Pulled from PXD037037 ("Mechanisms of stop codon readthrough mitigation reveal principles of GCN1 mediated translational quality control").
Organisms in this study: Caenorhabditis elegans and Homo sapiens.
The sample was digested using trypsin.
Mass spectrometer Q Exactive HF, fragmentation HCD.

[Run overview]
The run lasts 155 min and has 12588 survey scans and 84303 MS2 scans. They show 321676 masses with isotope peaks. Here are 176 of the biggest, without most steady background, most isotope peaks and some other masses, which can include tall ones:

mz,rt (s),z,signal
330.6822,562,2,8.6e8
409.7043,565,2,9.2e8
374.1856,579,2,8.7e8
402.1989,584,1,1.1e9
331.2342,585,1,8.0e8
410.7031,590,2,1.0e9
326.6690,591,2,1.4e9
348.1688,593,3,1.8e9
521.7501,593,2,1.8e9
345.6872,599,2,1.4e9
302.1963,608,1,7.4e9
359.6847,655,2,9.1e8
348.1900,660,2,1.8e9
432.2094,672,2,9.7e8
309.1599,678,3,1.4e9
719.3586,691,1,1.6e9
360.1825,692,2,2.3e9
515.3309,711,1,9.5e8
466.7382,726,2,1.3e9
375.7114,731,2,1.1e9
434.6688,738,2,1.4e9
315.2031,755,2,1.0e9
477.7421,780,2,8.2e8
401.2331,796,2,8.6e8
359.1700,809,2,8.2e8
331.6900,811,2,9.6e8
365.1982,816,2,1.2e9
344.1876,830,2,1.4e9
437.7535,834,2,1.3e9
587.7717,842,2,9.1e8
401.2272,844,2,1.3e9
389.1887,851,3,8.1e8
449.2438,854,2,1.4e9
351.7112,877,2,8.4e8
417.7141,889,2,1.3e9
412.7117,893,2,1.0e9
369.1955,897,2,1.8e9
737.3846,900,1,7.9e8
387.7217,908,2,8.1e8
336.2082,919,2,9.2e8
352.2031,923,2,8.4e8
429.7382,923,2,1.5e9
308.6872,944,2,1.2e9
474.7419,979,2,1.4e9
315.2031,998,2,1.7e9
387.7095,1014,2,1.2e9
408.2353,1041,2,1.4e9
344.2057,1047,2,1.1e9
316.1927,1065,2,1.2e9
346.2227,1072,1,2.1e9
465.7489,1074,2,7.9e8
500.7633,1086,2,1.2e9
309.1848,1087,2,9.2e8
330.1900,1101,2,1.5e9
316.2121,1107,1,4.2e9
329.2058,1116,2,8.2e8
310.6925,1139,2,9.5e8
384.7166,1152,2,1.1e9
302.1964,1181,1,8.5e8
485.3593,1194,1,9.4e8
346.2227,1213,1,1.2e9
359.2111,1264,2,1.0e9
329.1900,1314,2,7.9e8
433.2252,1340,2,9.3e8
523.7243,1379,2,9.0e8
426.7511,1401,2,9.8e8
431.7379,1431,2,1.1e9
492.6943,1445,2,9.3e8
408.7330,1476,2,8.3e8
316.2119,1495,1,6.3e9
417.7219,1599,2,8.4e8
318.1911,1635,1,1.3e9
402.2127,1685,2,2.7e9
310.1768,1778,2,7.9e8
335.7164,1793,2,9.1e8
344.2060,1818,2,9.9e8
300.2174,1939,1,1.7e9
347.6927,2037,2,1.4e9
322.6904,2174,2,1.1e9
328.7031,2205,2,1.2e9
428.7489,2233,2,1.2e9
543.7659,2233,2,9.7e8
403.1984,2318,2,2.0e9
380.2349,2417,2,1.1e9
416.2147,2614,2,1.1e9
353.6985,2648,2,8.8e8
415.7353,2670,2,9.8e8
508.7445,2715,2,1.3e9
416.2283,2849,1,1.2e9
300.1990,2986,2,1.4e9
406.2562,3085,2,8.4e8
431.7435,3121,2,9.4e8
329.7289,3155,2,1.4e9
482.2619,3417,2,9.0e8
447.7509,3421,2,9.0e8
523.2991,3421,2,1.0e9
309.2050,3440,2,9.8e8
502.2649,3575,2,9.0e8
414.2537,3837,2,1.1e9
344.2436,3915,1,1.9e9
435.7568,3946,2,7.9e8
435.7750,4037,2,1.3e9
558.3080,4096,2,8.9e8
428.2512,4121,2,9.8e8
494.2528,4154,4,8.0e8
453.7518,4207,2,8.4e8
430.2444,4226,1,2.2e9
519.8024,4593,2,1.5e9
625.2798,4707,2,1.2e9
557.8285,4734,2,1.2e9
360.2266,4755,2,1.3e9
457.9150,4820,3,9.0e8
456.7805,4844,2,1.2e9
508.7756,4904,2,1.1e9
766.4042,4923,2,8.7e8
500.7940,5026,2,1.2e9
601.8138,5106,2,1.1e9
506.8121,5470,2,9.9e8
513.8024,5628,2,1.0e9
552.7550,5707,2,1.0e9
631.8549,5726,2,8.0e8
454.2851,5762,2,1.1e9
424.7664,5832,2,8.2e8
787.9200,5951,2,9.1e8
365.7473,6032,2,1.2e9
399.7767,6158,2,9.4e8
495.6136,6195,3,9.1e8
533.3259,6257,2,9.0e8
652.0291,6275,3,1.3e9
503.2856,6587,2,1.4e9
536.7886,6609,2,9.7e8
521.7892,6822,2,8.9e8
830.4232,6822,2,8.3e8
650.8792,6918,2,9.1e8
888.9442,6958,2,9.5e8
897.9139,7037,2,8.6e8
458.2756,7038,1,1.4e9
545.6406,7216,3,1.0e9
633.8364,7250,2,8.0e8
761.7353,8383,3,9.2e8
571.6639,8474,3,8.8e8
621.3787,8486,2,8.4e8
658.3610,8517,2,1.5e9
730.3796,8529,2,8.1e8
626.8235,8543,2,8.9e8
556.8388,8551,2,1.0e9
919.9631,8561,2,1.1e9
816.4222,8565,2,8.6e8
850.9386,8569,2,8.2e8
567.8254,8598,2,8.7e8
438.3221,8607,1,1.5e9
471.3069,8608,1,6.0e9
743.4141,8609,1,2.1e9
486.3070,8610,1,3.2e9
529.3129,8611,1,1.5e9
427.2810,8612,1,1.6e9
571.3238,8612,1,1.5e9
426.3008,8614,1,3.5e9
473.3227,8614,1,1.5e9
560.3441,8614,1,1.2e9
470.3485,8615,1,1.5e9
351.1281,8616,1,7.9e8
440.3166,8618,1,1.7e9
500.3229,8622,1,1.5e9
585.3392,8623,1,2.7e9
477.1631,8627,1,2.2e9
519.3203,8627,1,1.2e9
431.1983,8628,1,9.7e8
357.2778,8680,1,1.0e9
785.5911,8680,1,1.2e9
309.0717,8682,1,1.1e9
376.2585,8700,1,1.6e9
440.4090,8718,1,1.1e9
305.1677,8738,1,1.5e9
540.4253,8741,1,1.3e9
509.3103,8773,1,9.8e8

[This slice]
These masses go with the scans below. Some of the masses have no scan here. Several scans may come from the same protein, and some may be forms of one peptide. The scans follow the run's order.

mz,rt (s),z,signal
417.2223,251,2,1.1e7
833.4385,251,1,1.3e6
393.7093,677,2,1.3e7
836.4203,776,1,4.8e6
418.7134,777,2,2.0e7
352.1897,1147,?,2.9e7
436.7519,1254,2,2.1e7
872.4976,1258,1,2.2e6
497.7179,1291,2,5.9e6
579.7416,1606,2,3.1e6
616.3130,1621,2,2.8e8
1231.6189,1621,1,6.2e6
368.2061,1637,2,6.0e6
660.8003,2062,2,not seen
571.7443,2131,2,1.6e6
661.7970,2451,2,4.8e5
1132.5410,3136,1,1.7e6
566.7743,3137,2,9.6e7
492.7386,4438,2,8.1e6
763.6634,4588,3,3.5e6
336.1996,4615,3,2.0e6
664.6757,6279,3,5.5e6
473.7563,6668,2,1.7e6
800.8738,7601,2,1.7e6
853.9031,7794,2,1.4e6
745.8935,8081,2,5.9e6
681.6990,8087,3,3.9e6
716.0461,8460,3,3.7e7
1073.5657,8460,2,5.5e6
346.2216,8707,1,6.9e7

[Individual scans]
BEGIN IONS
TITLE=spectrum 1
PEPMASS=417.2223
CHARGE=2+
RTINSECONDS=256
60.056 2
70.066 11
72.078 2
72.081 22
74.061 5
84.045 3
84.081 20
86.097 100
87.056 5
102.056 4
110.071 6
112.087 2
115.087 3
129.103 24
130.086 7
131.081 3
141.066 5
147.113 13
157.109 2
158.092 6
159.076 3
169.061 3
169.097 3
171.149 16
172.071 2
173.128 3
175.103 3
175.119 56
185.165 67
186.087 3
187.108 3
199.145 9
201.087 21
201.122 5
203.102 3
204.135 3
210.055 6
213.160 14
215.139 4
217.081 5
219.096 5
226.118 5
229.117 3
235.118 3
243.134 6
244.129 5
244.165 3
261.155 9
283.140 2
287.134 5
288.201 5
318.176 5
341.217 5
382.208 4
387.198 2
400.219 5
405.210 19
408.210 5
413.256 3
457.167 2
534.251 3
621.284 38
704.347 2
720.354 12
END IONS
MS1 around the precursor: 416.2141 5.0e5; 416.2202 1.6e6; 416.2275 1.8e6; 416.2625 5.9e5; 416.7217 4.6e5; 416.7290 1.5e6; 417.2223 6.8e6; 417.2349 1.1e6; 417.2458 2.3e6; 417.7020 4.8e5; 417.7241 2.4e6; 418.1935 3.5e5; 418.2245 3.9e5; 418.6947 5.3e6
Suggested sequence: IVSESGNK - 99%
Protein: Mitochondrial prohibitin complex protein 2 (phb-2, P50093)
Peak annotations:
86.097	imm. L/I
185.165	a2
621.284	y6
129.103	y1-H2O
72.081	imm. V
84.081	imm. K-NH3
405.210	y4
213.160	b2
147.113	y1
720.354	y7
261.155	y2
130.086	y1-NH3
217.081	int. SE
244.129	y2-NH3
318.176	y3
87.056	imm. N
102.056	imm. E
84.045	imm. E-H2O
534.251	y5
187.108	int. VS
169.097	int. VS-H2O
387.198	y4-H2O
172.071	int. GN

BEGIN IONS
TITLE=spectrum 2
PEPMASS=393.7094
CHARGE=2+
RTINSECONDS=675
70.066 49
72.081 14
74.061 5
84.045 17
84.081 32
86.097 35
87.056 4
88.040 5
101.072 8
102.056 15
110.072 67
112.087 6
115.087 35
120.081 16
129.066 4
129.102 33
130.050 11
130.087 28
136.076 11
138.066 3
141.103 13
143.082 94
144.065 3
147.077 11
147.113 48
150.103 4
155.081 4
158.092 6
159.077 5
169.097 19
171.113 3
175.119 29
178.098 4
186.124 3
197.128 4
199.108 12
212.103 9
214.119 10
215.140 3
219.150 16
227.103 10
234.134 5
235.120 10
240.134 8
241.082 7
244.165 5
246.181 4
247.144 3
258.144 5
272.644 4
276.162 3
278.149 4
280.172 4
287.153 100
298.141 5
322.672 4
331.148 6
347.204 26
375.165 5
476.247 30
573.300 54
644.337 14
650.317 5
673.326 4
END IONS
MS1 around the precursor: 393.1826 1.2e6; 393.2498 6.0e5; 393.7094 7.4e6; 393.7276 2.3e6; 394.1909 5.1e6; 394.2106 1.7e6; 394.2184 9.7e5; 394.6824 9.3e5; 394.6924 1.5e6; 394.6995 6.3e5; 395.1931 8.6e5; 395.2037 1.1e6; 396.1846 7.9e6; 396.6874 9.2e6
Suggested sequence: AAAPEATR - 99%
Protein: Probable replication factor A 73 kDa subunit (rpa-1, Q19537)
Peak annotations:
287.153	y5++
143.082	b2
573.300	y5
70.066	imm. P
115.087	a2
476.247	y4
175.119	y1
347.204	y3
169.097	int. AP
84.045	imm. E-H2O
102.056	imm. E
644.337	y6
141.103	int. AP-CO
199.108	int. PE-CO
214.119	b3
227.103	int. PE
240.134	int. AAP
158.092	y1-NH3
112.087	imm. R-NH3
74.061	imm. T
298.141	int. APE
278.149	y5-H2O++
322.672	y6++
186.124	a3

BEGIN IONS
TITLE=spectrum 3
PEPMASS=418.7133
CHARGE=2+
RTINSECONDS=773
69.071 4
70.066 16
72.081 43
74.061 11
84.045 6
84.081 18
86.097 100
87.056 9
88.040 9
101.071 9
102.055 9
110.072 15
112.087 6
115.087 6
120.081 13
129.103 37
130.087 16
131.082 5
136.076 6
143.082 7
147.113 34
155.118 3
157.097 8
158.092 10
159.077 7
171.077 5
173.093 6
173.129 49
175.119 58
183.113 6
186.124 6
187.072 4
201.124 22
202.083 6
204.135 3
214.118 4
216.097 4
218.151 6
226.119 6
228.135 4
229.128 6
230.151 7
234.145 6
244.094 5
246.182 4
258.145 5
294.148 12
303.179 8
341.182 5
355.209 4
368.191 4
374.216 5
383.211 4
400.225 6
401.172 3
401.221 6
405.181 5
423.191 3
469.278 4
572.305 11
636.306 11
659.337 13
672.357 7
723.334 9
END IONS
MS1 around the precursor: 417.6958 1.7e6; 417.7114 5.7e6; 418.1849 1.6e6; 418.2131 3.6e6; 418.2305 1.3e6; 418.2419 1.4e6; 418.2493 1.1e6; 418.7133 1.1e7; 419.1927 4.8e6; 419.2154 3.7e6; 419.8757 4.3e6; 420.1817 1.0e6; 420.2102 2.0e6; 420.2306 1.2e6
Suggested sequence: ISNVEM(+15.99)K - 98%
Protein: P-granule-associated novel protein 1 (pan-1, Q9U3A0)
Peak annotations:
86.097	imm. L/I
173.129	a2
72.081	imm. V
129.103	y1-H2O
147.113	y1
201.124	b2
84.081	imm. K-NH3
130.087	y1-NH3
659.337	y6-CH4SO
294.148	y2
572.305	y5-CH4SO
636.306	y5
87.056	imm. N
723.334	y6
102.055	imm. E
230.151	y2-CH4SO
183.113	b2-H2O
84.045	imm. E-H2O
186.124	int. NV-CO
202.083	int. SN
405.181	y3-H2O
214.118	int. NV
423.191	y3

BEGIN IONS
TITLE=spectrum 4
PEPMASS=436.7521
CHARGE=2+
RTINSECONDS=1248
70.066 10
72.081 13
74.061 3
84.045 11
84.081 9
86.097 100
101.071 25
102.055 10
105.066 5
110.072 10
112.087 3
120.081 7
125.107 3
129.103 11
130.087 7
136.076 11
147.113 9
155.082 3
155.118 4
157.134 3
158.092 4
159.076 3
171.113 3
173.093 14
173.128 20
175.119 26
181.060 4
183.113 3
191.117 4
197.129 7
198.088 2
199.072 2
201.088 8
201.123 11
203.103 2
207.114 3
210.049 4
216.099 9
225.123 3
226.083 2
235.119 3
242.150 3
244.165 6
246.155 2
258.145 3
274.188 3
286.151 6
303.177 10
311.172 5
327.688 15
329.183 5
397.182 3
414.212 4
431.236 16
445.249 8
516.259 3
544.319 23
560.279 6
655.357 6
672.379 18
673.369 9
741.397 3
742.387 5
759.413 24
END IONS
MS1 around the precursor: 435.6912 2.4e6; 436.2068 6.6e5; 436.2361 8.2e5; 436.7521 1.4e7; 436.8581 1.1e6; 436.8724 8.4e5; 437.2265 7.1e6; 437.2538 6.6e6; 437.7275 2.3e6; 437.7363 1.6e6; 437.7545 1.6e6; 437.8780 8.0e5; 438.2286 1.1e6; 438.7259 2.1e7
Suggested sequence: LSQLQQR - 99%
Protein: MICOS complex subunit MIC19 (chch-3, Q21551)
Peak annotations:
86.097	imm. L/I
175.119	y1
101.071	imm. Q
759.413	y6
544.319	y4
173.128	a2
672.379	y5
431.236	y3
201.123	b2
84.045	imm. Q-NH3
303.177	y2
216.099	int. SQ
655.357	y5-NH3
286.151	y2-NH3
329.183	b3
311.172	b3-H2O
742.387	y6-NH3
414.212	y3-NH3
158.092	y1-NH3
741.397	y6-H2O
112.087	imm. R-NH3
242.150	int. QL
183.113	b2-H2O
198.088	int. SQ-H2O

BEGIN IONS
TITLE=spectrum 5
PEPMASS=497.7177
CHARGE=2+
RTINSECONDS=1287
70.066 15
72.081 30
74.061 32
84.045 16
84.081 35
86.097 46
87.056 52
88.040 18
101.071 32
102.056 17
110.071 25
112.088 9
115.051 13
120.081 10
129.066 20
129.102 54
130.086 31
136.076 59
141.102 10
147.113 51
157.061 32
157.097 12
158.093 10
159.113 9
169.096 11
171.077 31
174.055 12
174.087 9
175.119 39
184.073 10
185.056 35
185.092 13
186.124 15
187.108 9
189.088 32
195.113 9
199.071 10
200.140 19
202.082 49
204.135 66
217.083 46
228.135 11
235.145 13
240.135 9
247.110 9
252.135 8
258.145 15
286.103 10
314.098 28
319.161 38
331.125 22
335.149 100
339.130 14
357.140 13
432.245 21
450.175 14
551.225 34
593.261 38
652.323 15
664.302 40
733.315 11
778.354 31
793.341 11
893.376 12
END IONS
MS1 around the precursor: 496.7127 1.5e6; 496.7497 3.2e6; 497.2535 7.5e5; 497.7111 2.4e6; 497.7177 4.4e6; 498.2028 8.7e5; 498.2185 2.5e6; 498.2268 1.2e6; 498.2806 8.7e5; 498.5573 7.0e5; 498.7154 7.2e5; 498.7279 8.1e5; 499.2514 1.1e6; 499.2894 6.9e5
Suggested sequence: TDNLTDC(+57.02)R - 99%
Protein: Actin-depolymerizing factor 1, isoforms a/b (F53E2.2, Q07750)
Peak annotations:
335.149	y2
87.056	imm. N
86.097	imm. L/I
217.083	b2
664.302	y5
175.119	y1
551.225	y4
74.061	a1
189.088	a2
778.354	y6
314.098	b3-NH3
331.125	b3
88.040	imm. D
450.175	y3
893.376	y7
199.071	b2-H2O
158.093	y1-NH3
112.088	imm. R-NH3

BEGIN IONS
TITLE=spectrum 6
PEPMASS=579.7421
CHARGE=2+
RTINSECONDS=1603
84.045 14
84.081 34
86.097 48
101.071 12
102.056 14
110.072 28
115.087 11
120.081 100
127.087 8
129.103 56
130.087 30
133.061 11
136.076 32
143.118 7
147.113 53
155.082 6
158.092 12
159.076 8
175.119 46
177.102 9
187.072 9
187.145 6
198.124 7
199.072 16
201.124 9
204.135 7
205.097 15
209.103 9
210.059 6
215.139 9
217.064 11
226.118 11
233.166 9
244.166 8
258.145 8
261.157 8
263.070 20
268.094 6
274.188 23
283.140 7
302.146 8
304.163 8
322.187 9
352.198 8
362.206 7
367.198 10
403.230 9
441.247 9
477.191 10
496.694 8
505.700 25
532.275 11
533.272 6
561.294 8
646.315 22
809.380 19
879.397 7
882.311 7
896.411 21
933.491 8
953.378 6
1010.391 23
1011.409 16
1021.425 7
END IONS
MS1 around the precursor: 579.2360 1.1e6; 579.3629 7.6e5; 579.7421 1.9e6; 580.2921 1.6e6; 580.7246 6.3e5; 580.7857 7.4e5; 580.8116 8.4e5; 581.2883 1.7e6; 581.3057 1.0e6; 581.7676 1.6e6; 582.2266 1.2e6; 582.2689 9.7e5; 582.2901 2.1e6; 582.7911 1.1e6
Suggested sequence: M(+15.99)DSYNEEVR - 99%
Protein: Probable replication factor A 73 kDa subunit (rpa-1, Q19537)
Peak annotations:
175.119	y1
136.076	imm. Y
274.188	y2
646.315	y5
896.411	y7
263.070	b2
809.380	y6
199.072	b2-CH4SO
102.056	imm. E
84.045	imm. E-H2O
158.092	y1-NH3
532.275	y4
403.230	y3

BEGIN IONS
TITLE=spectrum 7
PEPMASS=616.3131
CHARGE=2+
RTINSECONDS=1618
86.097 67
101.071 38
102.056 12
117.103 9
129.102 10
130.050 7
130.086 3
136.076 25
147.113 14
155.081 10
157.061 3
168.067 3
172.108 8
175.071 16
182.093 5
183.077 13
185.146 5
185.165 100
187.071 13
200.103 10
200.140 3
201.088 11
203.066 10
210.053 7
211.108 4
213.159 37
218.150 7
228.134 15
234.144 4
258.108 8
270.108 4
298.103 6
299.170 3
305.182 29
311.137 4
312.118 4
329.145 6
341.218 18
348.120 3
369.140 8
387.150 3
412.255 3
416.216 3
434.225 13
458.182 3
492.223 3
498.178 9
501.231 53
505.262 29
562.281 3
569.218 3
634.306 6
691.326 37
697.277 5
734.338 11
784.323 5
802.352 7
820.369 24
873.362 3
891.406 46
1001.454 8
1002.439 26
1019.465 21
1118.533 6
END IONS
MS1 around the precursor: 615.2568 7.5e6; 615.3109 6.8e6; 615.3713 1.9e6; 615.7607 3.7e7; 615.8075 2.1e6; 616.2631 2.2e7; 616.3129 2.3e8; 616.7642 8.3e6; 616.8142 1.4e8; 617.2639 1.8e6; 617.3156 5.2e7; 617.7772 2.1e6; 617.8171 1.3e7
Suggested sequence: IVQAEGEAESAK - 99%
Protein: Mitochondrial prohibitin complex protein 2 (phb-2, P50093)
Peak annotations:
185.165	a2
86.097	imm. L/I
501.231	y10-H2O++
891.406	y9
101.071	imm. Q
691.326	y7
213.159	b2
505.262	y5
305.182	y3
1002.439	y10-NH3
820.369	y8
1019.465	y10
341.218	b3
228.134	int. VQ
147.113	y1
434.225	y4
187.071	int. EG
183.077	int. AE-H2O
102.056	imm. E
201.088	int. AE
129.102	y1-H2O
200.103	int. QA
172.108	int. QA-CO
1001.454	y10-H2O
258.108	int. AEG
218.150	y2
802.352	y8-H2O
634.306	y6
329.145	int. QAE
1118.533	y11
311.137	int. QAE-H2O
416.216	y4-H2O
130.086	y1-NH3
387.150	int. AEGE
299.170	int. VQA
200.140	y2-H2O
412.255	b4

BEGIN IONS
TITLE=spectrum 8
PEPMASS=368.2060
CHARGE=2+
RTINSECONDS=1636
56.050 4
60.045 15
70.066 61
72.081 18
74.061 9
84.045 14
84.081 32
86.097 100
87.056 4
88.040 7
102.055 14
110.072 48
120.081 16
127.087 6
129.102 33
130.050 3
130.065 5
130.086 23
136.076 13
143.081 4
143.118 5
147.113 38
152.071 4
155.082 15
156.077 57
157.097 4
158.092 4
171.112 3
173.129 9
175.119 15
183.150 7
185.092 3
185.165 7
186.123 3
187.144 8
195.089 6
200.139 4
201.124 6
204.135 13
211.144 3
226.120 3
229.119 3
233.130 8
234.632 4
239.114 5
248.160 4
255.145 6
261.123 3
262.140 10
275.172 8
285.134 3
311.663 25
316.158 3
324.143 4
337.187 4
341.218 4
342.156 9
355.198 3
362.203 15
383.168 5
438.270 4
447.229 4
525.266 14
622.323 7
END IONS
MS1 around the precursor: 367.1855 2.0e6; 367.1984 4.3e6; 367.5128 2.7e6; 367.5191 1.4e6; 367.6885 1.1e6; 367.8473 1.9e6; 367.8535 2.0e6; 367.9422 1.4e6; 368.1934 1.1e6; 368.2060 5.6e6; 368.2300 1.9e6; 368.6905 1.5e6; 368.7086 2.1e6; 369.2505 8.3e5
Suggested sequence: LPYSAGK - 95%
Protein: CYtochrome P450 family (cyp-35b2, O44651)
Peak annotations:
86.097	imm. L/I
70.066	imm. P
147.113	y1
129.102	y1-H2O
84.081	imm. K-NH3
311.663	y6++
130.086	y1-NH3
362.203	y4
60.045	imm. S
525.266	y5
136.076	imm. Y
204.135	y2
275.172	y3
233.130	int. PY-CO
183.150	a2
622.323	y6
211.144	b2
261.123	int. PY
186.123	y2-H2O

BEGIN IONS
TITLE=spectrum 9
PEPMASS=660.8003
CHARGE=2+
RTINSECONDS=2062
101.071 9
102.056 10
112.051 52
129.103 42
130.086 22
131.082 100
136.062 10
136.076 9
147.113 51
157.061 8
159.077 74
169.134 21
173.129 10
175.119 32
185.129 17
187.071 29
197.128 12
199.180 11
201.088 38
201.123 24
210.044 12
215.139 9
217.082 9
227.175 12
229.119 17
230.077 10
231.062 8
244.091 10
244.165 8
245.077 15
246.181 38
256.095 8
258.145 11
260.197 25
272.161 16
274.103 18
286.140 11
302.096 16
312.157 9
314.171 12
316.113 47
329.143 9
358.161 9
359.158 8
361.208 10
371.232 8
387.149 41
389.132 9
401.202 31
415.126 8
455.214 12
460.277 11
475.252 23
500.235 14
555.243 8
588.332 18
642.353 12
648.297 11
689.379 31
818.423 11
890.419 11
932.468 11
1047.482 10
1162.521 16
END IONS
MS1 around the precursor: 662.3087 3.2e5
Suggested sequence: SADDNETINDVK - 99%
Protein: Uncharacterized protein (CELE_Y46G5A.14, Q9U2F4)
Peak annotations:
131.082	a2
159.077	b2
147.113	y1
129.103	y1-H2O
246.181	y2
689.379	y6
401.202	y7-NH3++
475.252	y4
130.086	y1-NH3
274.103	b3
588.332	y5
302.096	int. ADD
1162.521	y10
932.468	y8
818.423	y7
102.056	imm. E
361.208	y3
329.143	int. NDV
389.132	b4
256.095	b3-H2O

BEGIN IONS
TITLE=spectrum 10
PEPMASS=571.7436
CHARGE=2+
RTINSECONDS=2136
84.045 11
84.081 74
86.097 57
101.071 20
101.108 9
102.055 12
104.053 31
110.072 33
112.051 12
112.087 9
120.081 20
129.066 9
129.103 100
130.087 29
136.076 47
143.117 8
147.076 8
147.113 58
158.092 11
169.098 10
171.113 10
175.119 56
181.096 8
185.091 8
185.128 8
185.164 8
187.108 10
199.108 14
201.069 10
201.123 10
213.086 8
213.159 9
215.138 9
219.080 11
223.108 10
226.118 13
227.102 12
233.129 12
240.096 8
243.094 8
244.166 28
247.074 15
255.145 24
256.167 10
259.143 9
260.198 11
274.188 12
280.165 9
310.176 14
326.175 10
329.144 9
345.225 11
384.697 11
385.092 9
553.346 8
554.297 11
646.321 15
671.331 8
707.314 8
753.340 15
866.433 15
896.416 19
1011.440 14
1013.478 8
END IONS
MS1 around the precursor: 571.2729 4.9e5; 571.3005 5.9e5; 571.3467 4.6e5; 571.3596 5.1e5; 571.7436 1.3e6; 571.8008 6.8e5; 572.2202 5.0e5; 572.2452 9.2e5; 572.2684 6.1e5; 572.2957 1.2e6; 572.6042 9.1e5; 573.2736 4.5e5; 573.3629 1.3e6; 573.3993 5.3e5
Compared with scan 6, the neutral mass is about 16.00 Da lighter. Recurring here: scan 6's y1, y2, y5 and y7. Shifted by that mass: that scan's b2 to 247.074.
Suggested sequence: MDSYNEEVR - 99%
Protein: Probable replication factor A 73 kDa subunit (rpa-1, Q19537)
Peak annotations:
175.119	y1
136.076	imm. Y
104.053	imm. M
896.416	y7
247.074	b2
646.321	y5
1011.440	y8
102.055	imm. E
274.188	y2
219.080	a2
84.045	imm. E-H2O
158.092	y1-NH3
112.087	imm. R-NH3

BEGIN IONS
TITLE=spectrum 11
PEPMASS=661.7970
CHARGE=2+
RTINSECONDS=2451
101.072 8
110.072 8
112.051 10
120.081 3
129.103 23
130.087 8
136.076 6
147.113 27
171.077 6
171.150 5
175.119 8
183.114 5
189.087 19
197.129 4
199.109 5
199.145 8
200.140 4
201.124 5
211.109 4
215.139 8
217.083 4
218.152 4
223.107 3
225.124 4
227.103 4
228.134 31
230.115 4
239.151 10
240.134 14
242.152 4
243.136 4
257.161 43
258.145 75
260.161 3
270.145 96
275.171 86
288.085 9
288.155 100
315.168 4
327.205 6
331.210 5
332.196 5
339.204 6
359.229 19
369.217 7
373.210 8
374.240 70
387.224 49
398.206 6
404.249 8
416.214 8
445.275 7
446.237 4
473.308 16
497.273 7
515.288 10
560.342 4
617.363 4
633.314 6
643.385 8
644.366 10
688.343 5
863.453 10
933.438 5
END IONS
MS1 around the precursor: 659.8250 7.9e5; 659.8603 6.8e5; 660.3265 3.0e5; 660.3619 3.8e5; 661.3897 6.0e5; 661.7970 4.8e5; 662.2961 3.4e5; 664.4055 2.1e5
Suggested sequence: ELMNM(+15.99)NQDGVR - 60% or ELM(+15.99)NMNQDGVR - 30%
Positional isomers that this scan does not fully resolve.
Protein: Patatin-like phospholipase domain-containing protein ZK370.4 (ZK370.4, Q02331)
Peak annotations under the best match:
257.161	y2-NH3
175.119	y1
215.139	a2
101.072	imm. Q
331.210	y3
688.343	y6
243.136	b2
225.124	b2-H2O
446.237	y4

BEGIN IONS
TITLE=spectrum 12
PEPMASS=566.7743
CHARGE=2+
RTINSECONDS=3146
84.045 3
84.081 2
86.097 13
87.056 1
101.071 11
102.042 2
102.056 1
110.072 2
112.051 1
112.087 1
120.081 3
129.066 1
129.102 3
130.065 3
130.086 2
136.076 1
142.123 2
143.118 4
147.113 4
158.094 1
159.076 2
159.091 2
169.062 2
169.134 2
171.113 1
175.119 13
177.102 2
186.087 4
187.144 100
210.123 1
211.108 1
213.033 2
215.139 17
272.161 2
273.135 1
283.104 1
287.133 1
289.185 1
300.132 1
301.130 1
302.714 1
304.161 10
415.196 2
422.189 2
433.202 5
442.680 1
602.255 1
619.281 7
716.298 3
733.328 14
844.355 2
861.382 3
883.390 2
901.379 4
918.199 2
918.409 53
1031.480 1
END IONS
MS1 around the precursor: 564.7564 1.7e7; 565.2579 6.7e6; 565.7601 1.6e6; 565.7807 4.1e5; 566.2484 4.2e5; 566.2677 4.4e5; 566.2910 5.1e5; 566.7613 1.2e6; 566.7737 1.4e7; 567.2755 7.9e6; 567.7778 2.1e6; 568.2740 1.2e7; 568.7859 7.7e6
Suggested sequence: TLGQNWEER - 99%
Protein: Mitochondrial prohibitin complex protein 2 (phb-2, P50093)
Peak annotations:
187.144	a2
918.409	y7
215.139	b2
733.328	y5
86.097	imm. L/I
175.119	y1
101.071	imm. Q
304.161	y2
619.281	y4
433.202	y3
186.087	int. GQ
143.118	int. LG-CO
901.379	y7-NH3
861.382	y6
84.045	imm. E-H2O
716.298	y5-NH3
844.355	y6-NH3
272.161	b3
422.189	y6-H2O++
159.091	imm. W
415.196	y3-H2O
158.094	y1-NH3
171.113	int. LG
87.056	imm. N
602.255	y4-NH3
287.133	y2-NH3
102.056	imm. E
1031.480	y8
273.135	int. NW-CO
112.087	imm. R-NH3
301.130	int. NW
300.132	int. GQN

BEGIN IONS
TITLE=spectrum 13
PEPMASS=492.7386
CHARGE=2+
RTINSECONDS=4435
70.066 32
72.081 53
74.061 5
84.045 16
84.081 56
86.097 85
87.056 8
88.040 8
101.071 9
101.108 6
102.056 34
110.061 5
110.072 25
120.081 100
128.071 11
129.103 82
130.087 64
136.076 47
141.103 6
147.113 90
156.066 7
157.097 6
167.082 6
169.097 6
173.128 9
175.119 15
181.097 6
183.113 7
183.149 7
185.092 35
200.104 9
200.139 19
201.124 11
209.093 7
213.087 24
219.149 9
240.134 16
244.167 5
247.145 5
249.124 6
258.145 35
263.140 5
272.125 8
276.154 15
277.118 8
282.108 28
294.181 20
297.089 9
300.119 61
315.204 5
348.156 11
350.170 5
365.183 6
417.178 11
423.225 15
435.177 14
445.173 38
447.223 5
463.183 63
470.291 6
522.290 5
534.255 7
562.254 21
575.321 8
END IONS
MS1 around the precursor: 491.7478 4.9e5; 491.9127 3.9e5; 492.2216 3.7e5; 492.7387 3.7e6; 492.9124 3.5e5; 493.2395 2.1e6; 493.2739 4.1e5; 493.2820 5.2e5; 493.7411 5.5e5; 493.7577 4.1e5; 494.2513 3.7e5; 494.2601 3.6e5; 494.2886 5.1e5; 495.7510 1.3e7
Suggested sequence: no reliable match

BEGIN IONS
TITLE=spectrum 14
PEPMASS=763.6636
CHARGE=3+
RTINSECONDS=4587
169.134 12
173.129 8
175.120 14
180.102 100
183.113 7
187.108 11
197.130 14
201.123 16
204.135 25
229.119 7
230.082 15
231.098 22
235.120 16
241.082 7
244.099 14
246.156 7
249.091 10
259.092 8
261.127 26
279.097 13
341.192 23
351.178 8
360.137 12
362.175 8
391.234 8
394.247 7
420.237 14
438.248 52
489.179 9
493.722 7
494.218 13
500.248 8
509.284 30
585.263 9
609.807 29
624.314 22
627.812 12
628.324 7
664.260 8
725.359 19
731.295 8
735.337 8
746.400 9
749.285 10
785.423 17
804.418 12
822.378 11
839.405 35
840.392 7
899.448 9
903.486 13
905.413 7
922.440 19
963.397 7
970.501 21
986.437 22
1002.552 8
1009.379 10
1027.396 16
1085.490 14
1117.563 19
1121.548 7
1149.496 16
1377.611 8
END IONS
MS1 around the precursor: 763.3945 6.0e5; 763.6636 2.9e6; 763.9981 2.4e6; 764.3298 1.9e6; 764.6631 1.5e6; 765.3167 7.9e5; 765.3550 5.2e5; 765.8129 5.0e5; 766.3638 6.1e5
Suggested sequence: LM(+15.99)TEEEYDLYM(+15.99)NTDAPHGK - 99%
Protein: Bestrophin homolog 14 (best-14, Q19978)
Peak annotations:
438.248	y4
839.405	y8
509.284	y5
261.127	b2
204.135	y2
341.192	y3
624.314	y6
986.437	y9
922.440	y9-CH4SO
725.359	y7
1149.496	y10
1027.396	b8
197.130	b2-CH4SO
420.237	y4-H2O
822.378	y8-NH3
187.108	y2-NH3
1009.379	b8-H2O
731.295	b6-H2O
1377.611	y12
362.175	b3
493.722	y9++
963.397	b8-CH4SO

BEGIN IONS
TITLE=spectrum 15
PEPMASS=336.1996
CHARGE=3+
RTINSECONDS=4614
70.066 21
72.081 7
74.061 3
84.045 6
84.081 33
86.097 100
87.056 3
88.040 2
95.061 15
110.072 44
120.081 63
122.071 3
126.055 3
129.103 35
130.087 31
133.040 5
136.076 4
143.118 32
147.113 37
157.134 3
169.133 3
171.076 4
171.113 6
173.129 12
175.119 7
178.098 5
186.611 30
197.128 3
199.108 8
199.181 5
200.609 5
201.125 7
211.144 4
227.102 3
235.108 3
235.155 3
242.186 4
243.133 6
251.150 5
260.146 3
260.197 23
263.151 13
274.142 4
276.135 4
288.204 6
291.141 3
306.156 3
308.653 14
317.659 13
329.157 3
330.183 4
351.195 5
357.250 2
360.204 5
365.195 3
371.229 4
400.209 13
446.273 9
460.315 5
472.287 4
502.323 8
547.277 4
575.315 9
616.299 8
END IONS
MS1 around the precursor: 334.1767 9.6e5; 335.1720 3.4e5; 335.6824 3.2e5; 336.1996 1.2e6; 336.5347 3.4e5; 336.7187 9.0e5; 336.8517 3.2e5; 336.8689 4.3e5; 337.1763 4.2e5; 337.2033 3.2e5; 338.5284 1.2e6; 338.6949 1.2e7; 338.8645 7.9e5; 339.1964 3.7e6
Suggested sequence: STTEKSLLK - 80%
Protein: Indoleamine 2,3-dioxygenase 1 (IDO1, P14902, Homo sapiens), if the peptide is right
Peak annotations:
86.097	imm. L/I
147.113	y1
129.103	y1-H2O
84.081	imm. K-NH3
130.087	y1-NH3
260.197	y2
308.653	b6-H2O++
317.659	b6++
616.299	b6-H2O
84.045	imm. E-H2O
460.315	y4
274.142	b5++
547.277	b5
171.076	b2-H2O
74.061	y1++
365.195	b7-H2O++

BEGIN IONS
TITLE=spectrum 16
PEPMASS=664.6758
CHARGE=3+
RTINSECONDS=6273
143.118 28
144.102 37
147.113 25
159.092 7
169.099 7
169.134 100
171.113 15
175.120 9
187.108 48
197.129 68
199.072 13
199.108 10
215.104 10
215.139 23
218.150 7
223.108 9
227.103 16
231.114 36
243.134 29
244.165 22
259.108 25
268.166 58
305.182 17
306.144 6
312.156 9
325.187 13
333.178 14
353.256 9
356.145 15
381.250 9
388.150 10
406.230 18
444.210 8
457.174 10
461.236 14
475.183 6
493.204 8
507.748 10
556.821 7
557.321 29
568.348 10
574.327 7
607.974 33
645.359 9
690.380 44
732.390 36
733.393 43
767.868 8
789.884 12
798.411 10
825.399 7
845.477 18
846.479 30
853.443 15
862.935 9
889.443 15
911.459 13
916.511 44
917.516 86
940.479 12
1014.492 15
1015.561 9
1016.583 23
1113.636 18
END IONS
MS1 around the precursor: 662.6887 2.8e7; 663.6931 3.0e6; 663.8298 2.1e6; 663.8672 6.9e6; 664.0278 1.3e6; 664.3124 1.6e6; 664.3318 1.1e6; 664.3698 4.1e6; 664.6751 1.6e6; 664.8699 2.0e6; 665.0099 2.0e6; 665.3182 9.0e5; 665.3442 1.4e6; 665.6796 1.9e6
Suggested sequence: IVQAEGEAESAKLLGEAM(+15.99)K isolated at M+2 - 25%
Protein: Mitochondrial prohibitin complex protein 2 (phb-2, P50093), if the peptide is right
Peak annotations:
147.113	y1
889.443	y17++
1014.492	b10
789.884	y15++
798.411	b8
825.399	y16++

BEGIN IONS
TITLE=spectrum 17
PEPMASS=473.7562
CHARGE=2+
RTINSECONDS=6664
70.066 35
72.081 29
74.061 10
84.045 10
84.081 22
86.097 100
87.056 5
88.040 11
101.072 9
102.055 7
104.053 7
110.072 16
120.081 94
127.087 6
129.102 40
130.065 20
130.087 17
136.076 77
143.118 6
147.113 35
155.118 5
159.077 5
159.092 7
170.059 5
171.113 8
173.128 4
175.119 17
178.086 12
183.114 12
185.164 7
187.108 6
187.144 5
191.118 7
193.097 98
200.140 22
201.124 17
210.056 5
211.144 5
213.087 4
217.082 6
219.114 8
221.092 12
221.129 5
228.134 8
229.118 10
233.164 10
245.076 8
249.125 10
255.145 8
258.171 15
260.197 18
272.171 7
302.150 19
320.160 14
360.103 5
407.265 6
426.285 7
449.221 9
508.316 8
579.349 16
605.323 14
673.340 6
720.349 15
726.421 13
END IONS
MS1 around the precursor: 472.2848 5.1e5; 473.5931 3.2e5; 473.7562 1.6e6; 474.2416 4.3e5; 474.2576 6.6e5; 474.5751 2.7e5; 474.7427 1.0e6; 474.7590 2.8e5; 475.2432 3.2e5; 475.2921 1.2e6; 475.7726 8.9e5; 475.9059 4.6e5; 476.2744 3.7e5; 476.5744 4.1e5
Suggested sequence: GYFATFIK - 99%
Protein: Ribosomal RNA-processing protein 43 (exos-8, Q95QG7)
Peak annotations:
86.097	imm. L/I
193.097	a2
120.081	imm. F
136.076	imm. Y
129.102	y1-H2O
147.113	y1
84.081	imm. K-NH3
302.150	int. FAT-H2O
260.197	y2
130.087	y1-NH3
579.349	y5
320.160	int. FAT
726.421	y6
221.092	b2
249.125	int. TF
74.061	imm. T
219.114	int. FA
508.316	y4
191.118	int. FA-CO
407.265	y3
221.129	int. TF-CO

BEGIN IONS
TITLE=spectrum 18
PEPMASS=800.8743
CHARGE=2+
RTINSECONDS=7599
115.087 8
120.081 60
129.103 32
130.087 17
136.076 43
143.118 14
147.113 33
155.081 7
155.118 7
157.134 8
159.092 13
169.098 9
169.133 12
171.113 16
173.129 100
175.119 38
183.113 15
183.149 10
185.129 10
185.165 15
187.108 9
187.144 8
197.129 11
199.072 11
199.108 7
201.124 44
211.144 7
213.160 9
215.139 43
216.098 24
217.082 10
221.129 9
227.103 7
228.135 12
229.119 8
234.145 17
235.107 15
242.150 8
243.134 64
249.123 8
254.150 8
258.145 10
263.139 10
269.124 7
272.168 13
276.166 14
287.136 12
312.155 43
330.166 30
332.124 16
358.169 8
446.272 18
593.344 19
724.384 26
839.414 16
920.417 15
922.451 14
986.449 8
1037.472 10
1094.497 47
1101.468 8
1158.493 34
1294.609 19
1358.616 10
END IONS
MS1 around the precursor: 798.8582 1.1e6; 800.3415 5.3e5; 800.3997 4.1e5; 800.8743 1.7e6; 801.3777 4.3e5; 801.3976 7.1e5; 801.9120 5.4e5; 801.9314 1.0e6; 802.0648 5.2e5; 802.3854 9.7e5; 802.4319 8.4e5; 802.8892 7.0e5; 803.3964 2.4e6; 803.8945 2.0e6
Suggested sequence: IESIGDM(+15.99)DMFGLTR - 99%
Protein: P-granule-associated novel protein 1 (pan-1, Q9U3A0)
Peak annotations:
243.134	b2
120.081	imm. F
1094.497	y10-CH4SO
215.139	a2
312.155	b3-H2O
175.119	y1
1158.493	y10
330.166	b3
724.384	y6
593.344	y5
1294.609	y12-CH4SO
446.272	y4
839.414	y7
276.166	y2
922.451	y8-CH4SO
1037.472	y9-CH4SO
258.145	int. SIG
1358.616	y12
986.449	y8
1101.468	y9

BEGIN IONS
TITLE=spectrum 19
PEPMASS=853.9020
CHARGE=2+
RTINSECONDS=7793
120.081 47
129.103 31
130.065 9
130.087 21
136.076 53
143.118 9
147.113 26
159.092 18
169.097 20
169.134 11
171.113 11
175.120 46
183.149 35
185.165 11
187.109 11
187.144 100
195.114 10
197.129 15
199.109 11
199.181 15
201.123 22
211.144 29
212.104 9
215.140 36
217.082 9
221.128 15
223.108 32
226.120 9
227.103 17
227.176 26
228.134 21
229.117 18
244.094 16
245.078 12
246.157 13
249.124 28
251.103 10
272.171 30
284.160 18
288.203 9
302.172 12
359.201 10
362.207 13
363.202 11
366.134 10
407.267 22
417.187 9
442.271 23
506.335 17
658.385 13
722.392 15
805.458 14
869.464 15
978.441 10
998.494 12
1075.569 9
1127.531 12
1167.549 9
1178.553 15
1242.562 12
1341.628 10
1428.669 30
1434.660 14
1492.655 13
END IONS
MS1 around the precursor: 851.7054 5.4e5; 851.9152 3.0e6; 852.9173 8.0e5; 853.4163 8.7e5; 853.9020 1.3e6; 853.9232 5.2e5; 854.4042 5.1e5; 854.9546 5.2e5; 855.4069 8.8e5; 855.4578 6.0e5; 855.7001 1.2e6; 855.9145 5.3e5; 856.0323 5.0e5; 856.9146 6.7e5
Suggested sequence: TISYDEEFSSLM(+15.99)LR - 99%
Protein: Bestrophin homolog 14 (best-14, Q19978)
Peak annotations:
187.144	a2
136.076	imm. Y
120.081	imm. F
175.120	y1
215.140	b2
1428.669	y12-CH4SO
284.160	b3-H2O
722.392	y6
197.129	b2-H2O
869.464	y7
805.458	y7-CH4SO
658.385	y6-CH4SO
1492.655	y12
1127.531	y9
302.172	b3
998.494	y8
1242.562	y10
1341.628	y11-CH4SO
288.203	y2

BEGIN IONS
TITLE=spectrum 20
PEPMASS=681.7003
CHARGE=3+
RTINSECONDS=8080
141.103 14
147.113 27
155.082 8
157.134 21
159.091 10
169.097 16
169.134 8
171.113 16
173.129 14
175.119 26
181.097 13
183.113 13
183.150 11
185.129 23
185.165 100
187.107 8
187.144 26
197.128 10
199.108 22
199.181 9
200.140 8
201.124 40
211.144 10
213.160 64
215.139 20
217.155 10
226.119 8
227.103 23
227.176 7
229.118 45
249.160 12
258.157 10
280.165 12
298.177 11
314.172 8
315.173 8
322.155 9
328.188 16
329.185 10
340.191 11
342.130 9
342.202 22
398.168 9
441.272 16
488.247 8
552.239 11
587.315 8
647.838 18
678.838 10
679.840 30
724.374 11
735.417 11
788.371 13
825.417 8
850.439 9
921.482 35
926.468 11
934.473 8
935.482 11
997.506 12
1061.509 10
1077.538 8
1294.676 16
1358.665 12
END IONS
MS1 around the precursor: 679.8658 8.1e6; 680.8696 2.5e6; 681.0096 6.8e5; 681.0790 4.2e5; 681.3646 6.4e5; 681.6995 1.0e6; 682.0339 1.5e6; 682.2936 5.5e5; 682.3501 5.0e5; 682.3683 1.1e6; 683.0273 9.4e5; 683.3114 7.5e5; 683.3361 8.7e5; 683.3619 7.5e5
Suggested sequence: unassigned

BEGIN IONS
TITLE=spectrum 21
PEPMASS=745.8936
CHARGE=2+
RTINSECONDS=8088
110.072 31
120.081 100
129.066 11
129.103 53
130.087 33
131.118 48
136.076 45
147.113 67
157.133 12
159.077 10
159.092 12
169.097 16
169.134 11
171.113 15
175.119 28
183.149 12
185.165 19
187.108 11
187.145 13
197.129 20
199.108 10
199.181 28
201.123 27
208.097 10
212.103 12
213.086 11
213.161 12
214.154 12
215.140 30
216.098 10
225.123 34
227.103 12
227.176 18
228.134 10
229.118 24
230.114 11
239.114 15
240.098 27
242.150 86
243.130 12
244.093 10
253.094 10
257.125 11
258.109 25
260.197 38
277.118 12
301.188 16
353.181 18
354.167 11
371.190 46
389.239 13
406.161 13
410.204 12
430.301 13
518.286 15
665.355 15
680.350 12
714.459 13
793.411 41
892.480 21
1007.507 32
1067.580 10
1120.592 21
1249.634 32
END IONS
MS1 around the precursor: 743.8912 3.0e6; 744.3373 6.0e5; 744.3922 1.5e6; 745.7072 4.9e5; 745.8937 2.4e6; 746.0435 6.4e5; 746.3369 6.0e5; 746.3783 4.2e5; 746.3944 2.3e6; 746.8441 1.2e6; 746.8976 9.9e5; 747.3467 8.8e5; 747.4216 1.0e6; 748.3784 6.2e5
Suggested sequence: IQEIDVGAFEELK - 99%
Protein: P-granule-associated novel protein 1 (pan-1, Q9U3A0)
Peak annotations:
120.081	imm. F
242.150	b2
147.113	y1
129.103	y1-H2O
371.190	b3
793.411	y7
260.197	y2
225.123	b2-NH3
130.087	y1-NH3
1007.507	y9
1249.634	y11
201.123	int. ID-CO
240.098	int. QE-H2O
258.109	int. QE
229.118	int. ID
892.480	y8
1120.592	y10
353.181	b3-H2O
665.355	y5
518.286	y4
389.239	y3
406.161	int. FEE
277.118	int. FE
214.154	a2
129.066	int. GA
230.114	int. QE-CO
354.167	b3-NH3
228.134	int. VGA

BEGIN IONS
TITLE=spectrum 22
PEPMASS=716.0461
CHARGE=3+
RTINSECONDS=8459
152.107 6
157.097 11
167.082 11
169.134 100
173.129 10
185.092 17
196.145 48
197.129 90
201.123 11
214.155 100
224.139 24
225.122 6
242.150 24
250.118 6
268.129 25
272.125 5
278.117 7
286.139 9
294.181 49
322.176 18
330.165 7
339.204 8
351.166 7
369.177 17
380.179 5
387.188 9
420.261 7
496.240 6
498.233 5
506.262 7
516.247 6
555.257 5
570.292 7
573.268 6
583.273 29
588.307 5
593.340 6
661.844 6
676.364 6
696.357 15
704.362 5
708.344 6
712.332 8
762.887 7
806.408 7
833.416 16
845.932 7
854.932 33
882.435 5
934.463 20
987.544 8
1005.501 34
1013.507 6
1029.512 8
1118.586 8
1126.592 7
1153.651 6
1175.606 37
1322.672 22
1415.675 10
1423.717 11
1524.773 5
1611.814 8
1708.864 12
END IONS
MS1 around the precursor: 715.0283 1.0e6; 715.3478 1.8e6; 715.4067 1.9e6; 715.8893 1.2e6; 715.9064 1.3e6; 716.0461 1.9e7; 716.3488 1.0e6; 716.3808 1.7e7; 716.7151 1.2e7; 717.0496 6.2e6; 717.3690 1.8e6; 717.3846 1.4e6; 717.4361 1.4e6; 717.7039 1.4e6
Suggested sequence: QLPVPSTTFGIATHISSDFK - 99%
Protein: Peptidase A1 domain-containing protein (asp-5, O01532)
Peak annotations:
169.134	int. PV-CO
214.155	a2
197.129	int. PV
294.181	y2
1175.606	y11
1005.501	y9
854.932	y16++
583.273	y5
268.129	int. PST-H2O
224.139	b2-H2O
242.150	b2
1322.672	y12
934.463	y8
322.176	b3-NH3
185.092	int. PS
833.416	y7
696.357	y6
1708.864	y16
201.123	int. IS
1423.717	y13
157.097	int. PS-CO
167.082	int. PS-H2O
173.129	int. IS-CO
387.188	int. PSTT
286.139	int. PST
1118.586	y10
339.204	b3
1611.814	y15
806.408	y15++
762.887	y14++
420.261	b4-H2O
845.932	y16-H2O++
496.240	y4
661.844	y12++
225.122	b2-NH3
1524.773	y14
588.307	y11++

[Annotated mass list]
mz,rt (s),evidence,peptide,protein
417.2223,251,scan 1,IVSESGNK,phb-2
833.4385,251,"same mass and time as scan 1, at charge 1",IVSESGNK,phb-2
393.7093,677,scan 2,AAAPEATR,rpa-1
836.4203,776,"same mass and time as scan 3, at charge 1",ISNVEM(+15.99)K,pan-1
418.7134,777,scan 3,ISNVEM(+15.99)K,pan-1
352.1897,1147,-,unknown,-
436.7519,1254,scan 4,LSQLQQR,chch-3
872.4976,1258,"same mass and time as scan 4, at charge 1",LSQLQQR,chch-3
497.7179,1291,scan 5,TDNLTDC(+57.02)R,F53E2.2
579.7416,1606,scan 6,M(+15.99)DSYNEEVR,rpa-1
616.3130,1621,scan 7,IVQAEGEAESAK,phb-2
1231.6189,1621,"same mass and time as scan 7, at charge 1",IVQAEGEAESAK,phb-2
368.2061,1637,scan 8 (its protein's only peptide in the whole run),LPYSAGK,cyp-35b2 (rests on one peptide)
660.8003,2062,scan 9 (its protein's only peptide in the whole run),SADDNETINDVK,Uncharacterized protein (Q9U2F4) (rests on one peptide)
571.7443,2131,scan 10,MDSYNEEVR,rpa-1
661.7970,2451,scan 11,ELMNM(+15.99)NQDGVR (site uncertain),ZK370.4
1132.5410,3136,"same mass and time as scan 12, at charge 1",TLGQNWEER,phb-2
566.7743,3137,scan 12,TLGQNWEER,phb-2
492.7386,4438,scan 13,unknown,-
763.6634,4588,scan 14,LM(+15.99)TEEEYDLYM(+15.99)NTDAPHGK,best-14
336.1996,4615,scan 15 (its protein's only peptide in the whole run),STTEKSLLK (uncertain),"IDO1, if the peptide is right (rests on one peptide)"
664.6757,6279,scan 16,IVQAEGEAESAKLLGEAM(+15.99)K isolated at M+2 (only a guess),"phb-2, if the peptide is right"
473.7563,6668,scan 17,GYFATFIK,exos-8
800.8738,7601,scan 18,IESIGDM(+15.99)DMFGLTR,pan-1
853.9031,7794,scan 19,TISYDEEFSSLM(+15.99)LR,best-14
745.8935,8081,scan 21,IQEIDVGAFEELK,pan-1
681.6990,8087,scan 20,unknown,-
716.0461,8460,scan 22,QLPVPSTTFGIATHISSDFK,asp-5
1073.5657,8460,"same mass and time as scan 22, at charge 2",QLPVPSTTFGIATHISSDFK,asp-5
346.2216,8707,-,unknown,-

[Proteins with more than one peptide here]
- Scans 1, 7 and 12: 3 peptides of Mitochondrial prohibitin complex protein 2 (phb-2, P50093). These scans cover residues 122-130, 224-235 and 262-269 of its 294 residues. Scan 16 may belong here too.
- Scans 2, 6 and 10: 2 peptides of Probable replication factor A 73 kDa subunit (rpa-1, Q19537). These scans cover residues 197-204 and 614-622 of its 655 residues.
- Scans 3, 18 and 21: 3 peptides of P-granule-associated novel protein 1 (pan-1, Q9U3A0). These scans cover residues 163-175, 259-265 and 304-317 of its 594 residues.
- Scans 14 and 19: 2 peptides of Bestrophin homolog 14 (best-14, Q19978). These scans cover residues 2-15 and 152-170 of its 405 residues.